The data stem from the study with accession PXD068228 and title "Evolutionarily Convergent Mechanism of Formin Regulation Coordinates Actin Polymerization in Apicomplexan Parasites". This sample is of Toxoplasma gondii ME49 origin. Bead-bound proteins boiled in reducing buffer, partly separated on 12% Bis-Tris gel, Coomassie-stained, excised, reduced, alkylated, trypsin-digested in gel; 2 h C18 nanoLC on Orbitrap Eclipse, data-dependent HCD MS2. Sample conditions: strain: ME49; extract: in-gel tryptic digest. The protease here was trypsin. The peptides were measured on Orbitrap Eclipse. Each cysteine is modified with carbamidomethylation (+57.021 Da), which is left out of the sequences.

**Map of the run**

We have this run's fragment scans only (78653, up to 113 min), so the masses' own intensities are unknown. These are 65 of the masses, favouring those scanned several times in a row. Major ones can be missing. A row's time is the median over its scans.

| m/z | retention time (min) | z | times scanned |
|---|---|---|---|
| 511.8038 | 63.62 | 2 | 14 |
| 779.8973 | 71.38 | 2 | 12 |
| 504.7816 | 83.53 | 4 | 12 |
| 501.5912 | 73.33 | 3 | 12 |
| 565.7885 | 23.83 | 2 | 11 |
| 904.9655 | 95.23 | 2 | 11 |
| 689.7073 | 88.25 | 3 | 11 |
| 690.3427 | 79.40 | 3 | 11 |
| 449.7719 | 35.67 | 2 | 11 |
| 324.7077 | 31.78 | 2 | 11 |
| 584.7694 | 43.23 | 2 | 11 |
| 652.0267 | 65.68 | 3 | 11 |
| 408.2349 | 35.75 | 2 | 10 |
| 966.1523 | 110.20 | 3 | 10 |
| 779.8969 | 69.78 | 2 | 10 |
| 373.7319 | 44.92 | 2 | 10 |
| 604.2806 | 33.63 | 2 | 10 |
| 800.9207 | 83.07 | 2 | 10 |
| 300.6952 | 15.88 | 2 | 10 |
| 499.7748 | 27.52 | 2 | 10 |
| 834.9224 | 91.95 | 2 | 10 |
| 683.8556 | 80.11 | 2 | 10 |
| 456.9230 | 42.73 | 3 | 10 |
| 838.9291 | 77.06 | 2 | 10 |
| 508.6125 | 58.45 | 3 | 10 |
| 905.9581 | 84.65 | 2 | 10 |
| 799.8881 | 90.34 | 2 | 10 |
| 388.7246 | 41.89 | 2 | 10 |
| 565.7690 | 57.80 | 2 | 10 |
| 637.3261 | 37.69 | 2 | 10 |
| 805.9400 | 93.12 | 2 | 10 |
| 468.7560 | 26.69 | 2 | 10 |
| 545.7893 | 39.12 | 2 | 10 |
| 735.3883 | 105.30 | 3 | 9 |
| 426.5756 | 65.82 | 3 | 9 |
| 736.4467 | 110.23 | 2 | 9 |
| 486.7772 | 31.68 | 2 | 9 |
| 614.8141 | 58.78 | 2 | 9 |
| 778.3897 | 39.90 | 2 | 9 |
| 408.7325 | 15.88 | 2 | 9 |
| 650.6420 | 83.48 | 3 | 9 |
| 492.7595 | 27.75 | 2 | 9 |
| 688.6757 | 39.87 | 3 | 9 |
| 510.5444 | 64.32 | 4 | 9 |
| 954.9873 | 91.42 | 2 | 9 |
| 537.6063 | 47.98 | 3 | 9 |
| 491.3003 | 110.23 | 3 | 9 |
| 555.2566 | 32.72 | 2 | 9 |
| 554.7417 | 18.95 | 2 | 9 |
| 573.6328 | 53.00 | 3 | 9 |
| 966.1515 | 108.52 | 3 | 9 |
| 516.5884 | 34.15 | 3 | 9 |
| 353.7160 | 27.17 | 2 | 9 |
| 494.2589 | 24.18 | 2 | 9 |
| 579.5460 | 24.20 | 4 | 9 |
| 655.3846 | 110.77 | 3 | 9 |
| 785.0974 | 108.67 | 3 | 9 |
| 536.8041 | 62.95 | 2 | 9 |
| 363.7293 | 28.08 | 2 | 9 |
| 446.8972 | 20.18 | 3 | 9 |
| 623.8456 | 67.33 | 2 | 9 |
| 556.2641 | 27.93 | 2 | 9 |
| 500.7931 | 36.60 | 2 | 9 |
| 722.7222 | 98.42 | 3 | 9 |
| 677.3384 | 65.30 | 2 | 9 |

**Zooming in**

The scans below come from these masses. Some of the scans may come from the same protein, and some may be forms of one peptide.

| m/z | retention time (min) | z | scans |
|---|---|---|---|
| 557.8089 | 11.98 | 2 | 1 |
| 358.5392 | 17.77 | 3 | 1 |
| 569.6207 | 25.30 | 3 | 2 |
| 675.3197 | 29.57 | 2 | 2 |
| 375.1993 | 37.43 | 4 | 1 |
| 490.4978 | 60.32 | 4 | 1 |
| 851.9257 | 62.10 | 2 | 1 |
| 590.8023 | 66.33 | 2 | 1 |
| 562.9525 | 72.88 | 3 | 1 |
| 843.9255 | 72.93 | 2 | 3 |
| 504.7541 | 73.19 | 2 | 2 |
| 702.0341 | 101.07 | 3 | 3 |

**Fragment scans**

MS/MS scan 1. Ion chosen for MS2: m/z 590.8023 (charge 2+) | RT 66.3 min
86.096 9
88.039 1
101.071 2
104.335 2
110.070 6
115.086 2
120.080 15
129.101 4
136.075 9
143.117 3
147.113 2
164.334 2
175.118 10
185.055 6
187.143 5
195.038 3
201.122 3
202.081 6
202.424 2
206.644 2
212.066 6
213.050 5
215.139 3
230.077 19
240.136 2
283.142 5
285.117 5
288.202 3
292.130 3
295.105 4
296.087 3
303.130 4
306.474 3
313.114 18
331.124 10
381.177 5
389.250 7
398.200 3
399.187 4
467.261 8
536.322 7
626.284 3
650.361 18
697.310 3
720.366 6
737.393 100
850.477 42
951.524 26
Candidate sequences:
1. DNTLSNFTLR	very high
From: IWS1 transcription factor, putative (TGME49_227560, S8G6A2)
Annotated peaks: 86.096 (imm. L/I); 88.039 (a1); 120.080 (imm. F); 175.118 (y1); 187.143 (int TL-CO); 201.122 (int LS); 202.081 (a2); 212.066 (b2-H2O); 213.050 (b2-NH3); 215.139 (int TL); 230.077 (b2); 288.202 (y2); 303.130 (a3); 313.114 (b3-H2O); 331.124 (b3); 389.250 (y3); 467.261 (y8-H2O 2+); 536.322 (y4); 650.361 (y5); 720.366 (y6-NH3); 737.393 (y6); 850.477 (y7); 951.524 (y8)

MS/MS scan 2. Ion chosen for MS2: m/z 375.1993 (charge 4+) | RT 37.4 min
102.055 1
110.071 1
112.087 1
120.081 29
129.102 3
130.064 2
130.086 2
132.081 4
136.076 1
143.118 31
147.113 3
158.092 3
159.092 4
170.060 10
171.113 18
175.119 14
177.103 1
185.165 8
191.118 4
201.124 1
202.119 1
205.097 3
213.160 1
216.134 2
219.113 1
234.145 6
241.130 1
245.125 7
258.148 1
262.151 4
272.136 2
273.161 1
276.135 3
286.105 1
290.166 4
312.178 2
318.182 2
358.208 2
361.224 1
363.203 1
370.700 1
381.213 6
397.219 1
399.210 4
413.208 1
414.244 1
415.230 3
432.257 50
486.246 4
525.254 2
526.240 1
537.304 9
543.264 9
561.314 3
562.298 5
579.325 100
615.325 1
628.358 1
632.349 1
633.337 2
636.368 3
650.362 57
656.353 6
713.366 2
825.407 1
Candidate sequences:
1. WTRPMLGLGSSHR	high
From: IWS1 transcription factor, putative (TGME49_227560, S8G6A2)
Annotated peaks: 110.071 (imm. H); 112.087 (imm. R-NH3); 158.092 (y1-NH3); 159.092 (imm. W); 175.119 (y1); 272.136 (y5 2+); 312.178 (y2); 370.700 (precursor-H2O 4+); 399.210 (y3); 413.208 (b7-NH3 2+); 486.246 (y4); 525.254 (y5-H2O); 526.240 (y5-NH3); 543.264 (y5); 656.353 (y6); 713.366 (y7); 825.407 (b7-NH3)

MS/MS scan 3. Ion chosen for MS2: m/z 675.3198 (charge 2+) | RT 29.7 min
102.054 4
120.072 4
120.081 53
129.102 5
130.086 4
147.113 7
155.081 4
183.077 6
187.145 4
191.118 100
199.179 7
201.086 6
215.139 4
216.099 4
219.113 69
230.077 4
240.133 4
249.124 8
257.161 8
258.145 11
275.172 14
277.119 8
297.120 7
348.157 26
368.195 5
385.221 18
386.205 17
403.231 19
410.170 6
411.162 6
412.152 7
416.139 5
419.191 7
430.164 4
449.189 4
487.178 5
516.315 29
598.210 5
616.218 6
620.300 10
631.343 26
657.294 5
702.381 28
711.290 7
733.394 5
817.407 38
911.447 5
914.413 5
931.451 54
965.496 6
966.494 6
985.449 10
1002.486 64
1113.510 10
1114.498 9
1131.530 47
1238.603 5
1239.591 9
Candidate sequences:
1. AFEANDADIQQK	very high
From: IWS1 transcription factor, putative (TGME49_227560, S8G6A2)
Annotated peaks: 102.054 (imm. E); 120.081 (imm. F); 129.102 (y1-H2O); 130.086 (y1-NH3); 147.113 (y1); 183.077 (int EA-H2O); 191.118 (a2); 201.086 (int EA); 219.113 (b2); 230.077 (int ND); 249.124 (int FE-CO); 257.161 (y2-H2O); 258.145 (y2-NH3); 275.172 (y2); 277.119 (int FE); 348.157 (b3); 385.221 (y3-H2O); 386.205 (y3-NH3); 403.231 (y3); 416.139 (int NDAD); 419.191 (b4); 516.315 (y4); 631.343 (y5); 702.381 (y6); 817.407 (y7); 931.451 (y8); 1002.486 (y9); 1113.510 (y10-H2O); 1114.498 (y10-NH3); 1131.530 (y10)

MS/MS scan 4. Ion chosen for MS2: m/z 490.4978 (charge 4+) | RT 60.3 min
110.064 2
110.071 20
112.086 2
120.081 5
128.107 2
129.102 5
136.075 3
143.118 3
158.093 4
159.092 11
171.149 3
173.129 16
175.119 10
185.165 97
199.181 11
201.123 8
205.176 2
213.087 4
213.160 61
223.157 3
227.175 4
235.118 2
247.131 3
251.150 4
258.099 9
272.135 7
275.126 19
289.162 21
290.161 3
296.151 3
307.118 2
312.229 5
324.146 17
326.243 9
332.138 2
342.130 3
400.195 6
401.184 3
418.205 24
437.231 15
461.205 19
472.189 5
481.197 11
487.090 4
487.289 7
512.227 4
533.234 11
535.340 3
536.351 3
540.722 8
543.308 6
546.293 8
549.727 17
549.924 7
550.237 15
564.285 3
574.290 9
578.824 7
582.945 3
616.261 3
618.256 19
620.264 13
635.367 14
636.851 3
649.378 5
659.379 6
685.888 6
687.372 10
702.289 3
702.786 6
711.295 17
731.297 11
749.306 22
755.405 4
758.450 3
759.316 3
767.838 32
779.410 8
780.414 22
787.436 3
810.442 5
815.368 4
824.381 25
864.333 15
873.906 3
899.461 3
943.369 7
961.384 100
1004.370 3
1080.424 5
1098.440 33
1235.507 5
Candidate sequences:
1. VLVLLWHHPDESDENR	very high
From: IWS1 transcription factor, putative (TGME49_227560, S8G6A2)
Annotated peaks: 110.071 (imm. H); 112.086 (imm. R-NH3); 158.093 (y1-NH3); 159.092 (imm. W); 175.119 (y1); 185.165 (a2); 199.181 (int LL-CO); 213.087 (int PD); 213.160 (b2); 227.175 (int LL); 235.118 (int HP); 247.131 (int HH-CO); 272.135 (y2-NH3); 275.126 (int HH); 289.162 (y2); 296.151 (int WH-CO); 312.229 (b3); 324.146 (int WH); 326.243 (int LVL); 342.130 (int PDE); 400.195 (y3-H2O); 418.205 (y3); 437.231 (int LWH); 461.205 (int WHH); 472.189 (y8-H2O 2+); 481.197 (y8 2+); 512.227 (y12 3+); 533.234 (y4); 540.722 (y9-H2O 2+); 549.727 (y9 2+); 549.924 (y13 3+); 574.290 (int LWHH); 582.945 (y14 3+); 618.256 (y10 2+); 620.264 (y5); 702.289 (y11-H2O 2+); 702.786 (y11-NH3 2+); 711.295 (y11 2+); 731.297 (y6-H2O); 749.306 (y6); 767.838 (y12 2+); 815.368 (y13-H2O 2+); 824.381 (y13 2+); 864.333 (y7); 873.906 (y14 2+); 943.369 (y8-H2O); 961.384 (y8); 1098.440 (y9); 1235.507 (y10)

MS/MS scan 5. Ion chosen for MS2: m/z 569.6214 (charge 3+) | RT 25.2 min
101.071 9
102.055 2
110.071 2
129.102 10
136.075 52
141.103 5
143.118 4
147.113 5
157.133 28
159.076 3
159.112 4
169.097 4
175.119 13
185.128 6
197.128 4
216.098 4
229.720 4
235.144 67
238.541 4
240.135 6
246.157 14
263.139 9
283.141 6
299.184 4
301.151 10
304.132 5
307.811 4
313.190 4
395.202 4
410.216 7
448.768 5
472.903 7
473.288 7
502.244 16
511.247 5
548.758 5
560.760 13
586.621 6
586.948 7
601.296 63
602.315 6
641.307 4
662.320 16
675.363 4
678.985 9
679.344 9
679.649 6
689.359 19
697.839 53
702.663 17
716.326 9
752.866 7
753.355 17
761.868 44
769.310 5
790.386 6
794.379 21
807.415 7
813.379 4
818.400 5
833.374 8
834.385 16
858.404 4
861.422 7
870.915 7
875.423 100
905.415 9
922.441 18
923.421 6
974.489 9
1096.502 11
Candidate sequences:
1. ALQAARPPADDPEEAR	very high
From: IWS1 transcription factor, putative (TGME49_227560, S8G6A2)
Annotated peaks: 101.071 (imm. Q); 102.055 (imm. E); 157.133 (a2); 175.119 (y1); 185.128 (b2); 246.157 (y2); 299.184 (int AAR); 301.151 (y5 2+); 313.190 (b3); 548.758 (y10 2+); 601.296 (y5); 602.315 (b12 2+); 662.320 (y12 2+); 697.839 (y13 2+); 716.326 (y6); 752.866 (y14-H2O 2+); 753.355 (y14-NH3 2+); 761.868 (y14 2+); 818.400 (y15 2+); 974.489 (b10-NH3); 1096.502 (y10)

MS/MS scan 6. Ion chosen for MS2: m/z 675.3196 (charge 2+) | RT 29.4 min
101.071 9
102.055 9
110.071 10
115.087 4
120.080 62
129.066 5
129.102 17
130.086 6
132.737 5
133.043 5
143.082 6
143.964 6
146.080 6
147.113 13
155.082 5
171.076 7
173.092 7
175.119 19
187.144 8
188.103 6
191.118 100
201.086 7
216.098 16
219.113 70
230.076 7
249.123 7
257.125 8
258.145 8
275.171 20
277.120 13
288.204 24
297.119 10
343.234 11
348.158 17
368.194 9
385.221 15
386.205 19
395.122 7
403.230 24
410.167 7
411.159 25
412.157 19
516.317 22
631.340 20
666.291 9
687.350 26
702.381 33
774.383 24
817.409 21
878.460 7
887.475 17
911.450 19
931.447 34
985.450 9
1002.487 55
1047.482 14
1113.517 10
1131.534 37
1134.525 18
The same precursor as scan 3 and at about the same time. Shared peaks include scan 3's y3, y4, y5, y6, y7, y8, y9 and y10.
Candidate sequences:
1. AFEANDADIQQK	very high
From: IWS1 transcription factor, putative (TGME49_227560, S8G6A2)
Annotated peaks: 101.071 (imm. Q); 102.055 (imm. E); 120.080 (imm. F); 129.102 (y1-H2O); 130.086 (y1-NH3); 147.113 (y1); 173.092 (int EA-CO); 191.118 (a2); 201.086 (int EA); 219.113 (b2); 230.076 (int ND); 249.123 (int FE-CO); 257.125 (int QQ); 258.145 (y2-NH3); 275.171 (y2); 277.120 (int FE); 348.158 (b3); 385.221 (y3-H2O); 386.205 (y3-NH3); 403.230 (y3); 516.317 (y4); 631.340 (y5); 702.381 (y6); 817.409 (y7); 931.447 (y8); 985.450 (y9-NH3); 1002.487 (y9); 1113.517 (y10-H2O); 1131.534 (y10)

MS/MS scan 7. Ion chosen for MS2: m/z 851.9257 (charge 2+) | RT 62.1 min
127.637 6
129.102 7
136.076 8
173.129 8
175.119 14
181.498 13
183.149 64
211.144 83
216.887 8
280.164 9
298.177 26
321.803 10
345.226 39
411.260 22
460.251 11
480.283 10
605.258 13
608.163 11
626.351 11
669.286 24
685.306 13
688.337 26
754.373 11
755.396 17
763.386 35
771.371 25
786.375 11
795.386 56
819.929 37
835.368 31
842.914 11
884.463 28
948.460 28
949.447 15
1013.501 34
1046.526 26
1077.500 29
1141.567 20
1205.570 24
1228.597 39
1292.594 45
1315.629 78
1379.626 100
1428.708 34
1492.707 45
Candidate sequences:
1. LPISSQELM(+15.99)NNDLGR	very high
From: IWS1 transcription factor, putative (TGME49_227560, S8G6A2)
Annotated peaks: 175.119 (y1); 183.149 (a2); 211.144 (b2); 280.164 (int PIS-H2O); 298.177 (int PIS); 345.226 (y3); 411.260 (b4); 460.251 (y4); 480.283 (b5-H2O); 626.351 (b6); 688.337 (y6); 755.396 (b7); 763.386 (y14-CH4SO 2+); 771.371 (y7-CH4SO); 786.375 (y14-H2O 2+); 795.386 (y14 2+); 819.929 (precursor-CH4SO 2+); 835.368 (y7); 842.914 (precursor-H2O 2+); 884.463 (y8-CH4SO); 948.460 (y8); 1013.501 (y9-CH4SO); 1077.500 (y9); 1141.567 (y10-CH4SO); 1205.570 (y10); 1228.597 (y11-CH4SO); 1292.594 (y11); 1315.629 (y12-CH4SO); 1379.626 (y12); 1428.708 (y13-CH4SO); 1492.707 (y13)

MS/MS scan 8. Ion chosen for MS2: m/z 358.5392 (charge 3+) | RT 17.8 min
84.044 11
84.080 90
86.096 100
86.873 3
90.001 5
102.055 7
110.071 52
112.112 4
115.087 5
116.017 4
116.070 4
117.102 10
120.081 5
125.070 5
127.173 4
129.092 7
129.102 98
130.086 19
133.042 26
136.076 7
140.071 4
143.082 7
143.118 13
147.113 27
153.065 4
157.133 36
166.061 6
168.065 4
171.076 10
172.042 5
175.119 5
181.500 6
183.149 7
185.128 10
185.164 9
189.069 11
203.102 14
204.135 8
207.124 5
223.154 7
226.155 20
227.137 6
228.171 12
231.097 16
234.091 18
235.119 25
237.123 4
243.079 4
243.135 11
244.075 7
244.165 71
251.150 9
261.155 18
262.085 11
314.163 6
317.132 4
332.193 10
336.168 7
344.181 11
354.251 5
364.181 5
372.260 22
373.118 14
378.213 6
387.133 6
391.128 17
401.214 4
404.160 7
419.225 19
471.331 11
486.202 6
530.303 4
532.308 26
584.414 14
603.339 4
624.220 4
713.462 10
Candidate sequences:
1. VCTELVKPK	very high
From: IWS1 transcription factor, putative (TGME49_227560, S8G6A2)
Annotated peaks: 84.044 (imm. E-H2O); 84.080 (imm. K-NH3); 86.096 (imm. L/I); 102.055 (imm. E); 129.102 (y1-H2O); 130.086 (y1-NH3); 133.042 (imm. C(cam)); 147.113 (y1); 226.155 (y2-H2O); 227.137 (y2-NH3); 244.165 (y2); 344.181 (int TEL); 354.251 (y3-H2O); 372.260 (y3); 373.118 (int CTE-H2O); 391.128 (int CTE); 471.331 (y4); 584.414 (y5); 713.462 (y6)
Another precursor seems to contribute: ALLSAGGK (2+, m/z 358.72): 185.128 (b2); 204.135 (y2); 261.155 (y3); 332.193 (y4); 419.225 (y5); 532.308 (y6)

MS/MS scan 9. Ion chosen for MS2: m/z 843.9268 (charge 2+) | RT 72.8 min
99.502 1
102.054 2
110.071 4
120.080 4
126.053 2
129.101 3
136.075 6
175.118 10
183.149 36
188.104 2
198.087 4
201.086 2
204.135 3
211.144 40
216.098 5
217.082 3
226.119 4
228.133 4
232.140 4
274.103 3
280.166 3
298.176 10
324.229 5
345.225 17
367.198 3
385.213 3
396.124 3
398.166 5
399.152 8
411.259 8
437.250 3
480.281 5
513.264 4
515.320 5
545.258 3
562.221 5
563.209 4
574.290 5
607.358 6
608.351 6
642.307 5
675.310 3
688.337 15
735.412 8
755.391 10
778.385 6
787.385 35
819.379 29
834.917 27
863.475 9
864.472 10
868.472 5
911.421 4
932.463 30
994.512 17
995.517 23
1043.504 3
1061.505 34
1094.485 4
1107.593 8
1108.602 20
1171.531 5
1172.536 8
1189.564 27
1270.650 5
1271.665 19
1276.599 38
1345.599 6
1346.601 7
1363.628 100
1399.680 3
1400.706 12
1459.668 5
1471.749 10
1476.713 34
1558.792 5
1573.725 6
Relative to scan 7, this peptide measures about 16.00 Da lighter. Recurring here: scan 7's b2, b4, b7, y1, y3 and y6. Shifted by that mass: that scan's y7 to 819.379, y8 to 932.463, y9 to 1061.505, y10 to 1189.564, y11 to 1276.599.
Candidate sequences:
1. LPISSQELMNNDLGR	very high
From: IWS1 transcription factor, putative (TGME49_227560, S8G6A2)
Annotated peaks: 102.054 (imm. E); 175.118 (y1); 183.149 (a2); 211.144 (b2); 232.140 (y2); 280.166 (int PIS-H2O); 298.176 (int PIS); 324.229 (b3); 345.225 (y3); 411.259 (b4); 480.281 (b5-H2O); 513.264 (int PISSQ); 574.290 (y5); 642.307 (int PISSQE); 688.337 (y6); 755.391 (b7); 778.385 (y14-H2O 2+); 787.385 (y14 2+); 819.379 (y7); 834.917 (precursor-H2O 2+); 868.472 (b8); 932.463 (y8); 1043.504 (y9-H2O); 1061.505 (y9); 1172.536 (y10-NH3); 1189.564 (y10); 1276.599 (y11); 1346.601 (y12-NH3); 1363.628 (y12); 1459.668 (y13-NH3); 1476.713 (y13)
Another precursor seems to contribute: QSAEYLMQQGLYVR (2+, m/z 843.42): 216.098 (b2); 437.250 (y3); 607.358 (y5); 735.412 (y6); 863.475 (y7); 994.512 (y8); 1107.593 (y9)

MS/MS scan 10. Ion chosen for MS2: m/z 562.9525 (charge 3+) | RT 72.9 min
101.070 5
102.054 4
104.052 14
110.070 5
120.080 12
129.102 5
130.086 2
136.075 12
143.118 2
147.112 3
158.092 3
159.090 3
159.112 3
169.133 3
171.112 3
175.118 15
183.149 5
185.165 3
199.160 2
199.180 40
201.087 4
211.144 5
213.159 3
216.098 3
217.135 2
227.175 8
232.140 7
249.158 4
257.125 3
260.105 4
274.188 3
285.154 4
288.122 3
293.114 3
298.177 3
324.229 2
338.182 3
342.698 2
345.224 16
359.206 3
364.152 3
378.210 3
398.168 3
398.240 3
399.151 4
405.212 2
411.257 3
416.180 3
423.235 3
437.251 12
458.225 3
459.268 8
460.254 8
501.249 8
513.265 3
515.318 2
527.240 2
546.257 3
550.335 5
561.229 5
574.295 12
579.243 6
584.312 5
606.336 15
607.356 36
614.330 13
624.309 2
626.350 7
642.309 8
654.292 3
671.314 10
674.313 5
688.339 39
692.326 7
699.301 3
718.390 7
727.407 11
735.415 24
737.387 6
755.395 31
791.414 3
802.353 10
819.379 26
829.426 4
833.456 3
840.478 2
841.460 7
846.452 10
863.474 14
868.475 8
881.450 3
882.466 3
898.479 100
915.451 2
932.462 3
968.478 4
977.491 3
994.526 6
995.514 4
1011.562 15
The same neutral mass as scan 9, in a different charge state and at about the same time. Shared peaks include scan 9's b8, y1, y2, y3, y5, y6, y7 and y8.
Candidate sequences:
1. LPISSQELMNNDLGR	very high
From: IWS1 transcription factor, putative (TGME49_227560, S8G6A2)
Annotated peaks: 101.070 (imm. Q); 102.054 (imm. E); 104.052 (imm. M); 158.092 (y1-NH3); 175.118 (y1); 183.149 (a2); 211.144 (b2); 232.140 (y2); 298.177 (int PIS); 324.229 (b3); 345.224 (y3); 411.257 (b4); 458.225 (y8-NH3 2+); 460.254 (y4); 513.265 (int PISSQ); 574.295 (y5); 626.350 (b6); 642.309 (int PISSQE); 671.314 (y6-NH3); 688.339 (y6); 737.387 (b7-H2O); 755.395 (b7); 802.353 (y7-NH3); 819.379 (y7); 840.478 (a8); 868.475 (b8); 932.462 (y8)

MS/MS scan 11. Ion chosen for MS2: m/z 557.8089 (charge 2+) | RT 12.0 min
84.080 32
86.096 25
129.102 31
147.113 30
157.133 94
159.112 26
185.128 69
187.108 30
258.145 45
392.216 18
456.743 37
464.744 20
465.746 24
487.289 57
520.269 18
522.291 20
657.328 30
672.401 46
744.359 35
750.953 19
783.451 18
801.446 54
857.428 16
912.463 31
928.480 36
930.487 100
Candidate sequences:
1. ALEEGKPATAK	very high
From: IWS1 transcription factor, putative (TGME49_227560, S8G6A2)
Annotated peaks: 84.080 (imm. K-NH3); 86.096 (imm. L/I); 129.102 (y1-H2O); 147.113 (y1); 157.133 (a2); 185.128 (b2); 392.216 (y8-H2O 2+); 456.743 (y9-H2O 2+); 465.746 (y9 2+); 487.289 (y5); 522.291 (y10 2+); 672.401 (y7); 801.446 (y8); 930.487 (y9)
Another precursor seems to contribute: SVAISHGTGASK (2+, m/z 557.80): 187.108 (b2); 258.145 (b3); 520.269 (y6); 657.328 (y7); 744.359 (y8); 928.480 (y10)

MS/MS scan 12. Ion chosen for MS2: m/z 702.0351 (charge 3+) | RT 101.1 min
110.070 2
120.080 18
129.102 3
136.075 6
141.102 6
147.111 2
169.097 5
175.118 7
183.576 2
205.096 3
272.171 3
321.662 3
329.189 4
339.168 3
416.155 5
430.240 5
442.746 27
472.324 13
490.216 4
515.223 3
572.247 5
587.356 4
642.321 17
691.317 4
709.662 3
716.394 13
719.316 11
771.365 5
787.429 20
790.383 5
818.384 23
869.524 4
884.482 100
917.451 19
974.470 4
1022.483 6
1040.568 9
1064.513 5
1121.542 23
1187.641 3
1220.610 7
Candidate sequences:
1. YDHVGFVVFGVPAEDALLR	very high
From: Cytochrome b5 family heme/steroid binding domain-containing protein (TGME49_276990, A0A125YP82)
Annotated peaks: 110.070 (imm. H); 120.080 (imm. F); 136.075 (imm. Y); 141.102 (int PA-CO); 169.097 (int PA); 175.118 (y1); 205.096 (int GF); 416.155 (b3); 442.746 (y8 2+); 472.324 (y4); 515.223 (b4); 572.247 (b5); 587.356 (y5); 691.317 (a6); 716.394 (y6); 719.316 (b6); 787.429 (y7); 790.383 (a7); 818.384 (b7); 884.482 (y8); 917.451 (b8); 1040.568 (y10); 1064.513 (b9); 1121.542 (b10); 1187.641 (y11); 1220.610 (b11)

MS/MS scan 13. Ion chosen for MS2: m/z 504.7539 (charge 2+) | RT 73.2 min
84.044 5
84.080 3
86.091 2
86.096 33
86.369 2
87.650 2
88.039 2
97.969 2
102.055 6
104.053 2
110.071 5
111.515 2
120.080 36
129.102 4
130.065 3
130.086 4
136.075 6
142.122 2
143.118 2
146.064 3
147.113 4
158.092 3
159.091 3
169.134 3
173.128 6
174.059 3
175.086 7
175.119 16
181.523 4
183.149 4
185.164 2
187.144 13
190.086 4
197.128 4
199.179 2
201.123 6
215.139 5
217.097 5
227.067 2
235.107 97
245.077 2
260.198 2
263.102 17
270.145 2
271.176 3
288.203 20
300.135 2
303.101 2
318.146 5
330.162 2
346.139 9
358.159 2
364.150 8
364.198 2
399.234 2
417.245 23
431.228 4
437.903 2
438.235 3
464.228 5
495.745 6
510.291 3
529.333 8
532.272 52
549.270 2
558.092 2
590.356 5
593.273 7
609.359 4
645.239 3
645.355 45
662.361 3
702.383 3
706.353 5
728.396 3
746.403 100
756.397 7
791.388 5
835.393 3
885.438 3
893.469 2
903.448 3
Candidate sequences:
1. DFTLDELR	very high
From: Cytochrome b5 family heme/steroid binding domain-containing protein (TGME49_276990, A0A125YP82)
Annotated peaks: 84.044 (imm. E-H2O); 86.096 (imm. L/I); 88.039 (a1); 102.055 (imm. E); 120.080 (imm. F); 158.092 (y1-NH3); 175.119 (y1); 187.144 (int TL-CO); 197.128 (int TL-H2O); 215.139 (int TL); 227.067 (int DE-H2O); 235.107 (a2); 245.077 (int DE); 263.102 (b2); 271.176 (y2-NH3); 288.203 (y2); 346.139 (b3-H2O); 358.159 (int LDE); 364.150 (b3); 399.234 (y3-H2O); 417.245 (y3); 438.235 (y7-H2O 2+); 495.745 (precursor-H2O 2+); 532.272 (y4); 645.355 (y5); 728.396 (y6-H2O); 746.403 (y6); 893.469 (y7)

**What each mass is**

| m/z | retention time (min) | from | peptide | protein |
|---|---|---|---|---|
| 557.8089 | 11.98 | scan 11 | ALEEGKPATAK | IWS1 transcription factor, putative (S8G6A2) |
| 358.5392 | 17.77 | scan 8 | VCTELVKPK | IWS1 transcription factor, putative (S8G6A2) |
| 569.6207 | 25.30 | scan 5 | ALQAARPPADDPEEAR | IWS1 transcription factor, putative (S8G6A2) |
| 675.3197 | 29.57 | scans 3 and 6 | AFEANDADIQQK | IWS1 transcription factor, putative (S8G6A2) |
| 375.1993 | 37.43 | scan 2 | WTRPMLGLGSSHR | IWS1 transcription factor, putative (S8G6A2) |
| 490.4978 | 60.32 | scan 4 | VLVLLWHHPDESDENR | IWS1 transcription factor, putative (S8G6A2) |
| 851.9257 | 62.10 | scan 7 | LPISSQELM(+15.99)NNDLGR | IWS1 transcription factor, putative (S8G6A2) |
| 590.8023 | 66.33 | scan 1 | DNTLSNFTLR | IWS1 transcription factor, putative (S8G6A2) |
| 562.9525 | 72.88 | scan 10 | LPISSQELMNNDLGR | IWS1 transcription factor, putative (S8G6A2) |
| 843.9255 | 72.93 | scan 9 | LPISSQELMNNDLGR | IWS1 transcription factor, putative (S8G6A2) |
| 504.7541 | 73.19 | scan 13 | DFTLDELR | Cytochrome b5 family heme/steroid binding domain-containing protein (A0A125YP82) |
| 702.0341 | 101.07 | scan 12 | YDHVGFVVFGVPAEDALLR | Cytochrome b5 family heme/steroid binding domain-containing protein (A0A125YP82) |

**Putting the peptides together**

- Scans 1, 2, 3, 4, 5, 6, 7, 8, 9, 10 and 11: 8 peptides of IWS1 transcription factor, putative (TGME49_227560, S8G6A2). These scans cover residues 248-258, 265-273, 296-305, 315-345, 355-367, 376-387 and 394-409 of its 476 residues.
- Scans 12 and 13: 2 peptides of Cytochrome b5 family heme/steroid binding domain-containing protein (TGME49_276990, A0A125YP82). These scans cover residues 73-80 and 208-226 of its 240 residues.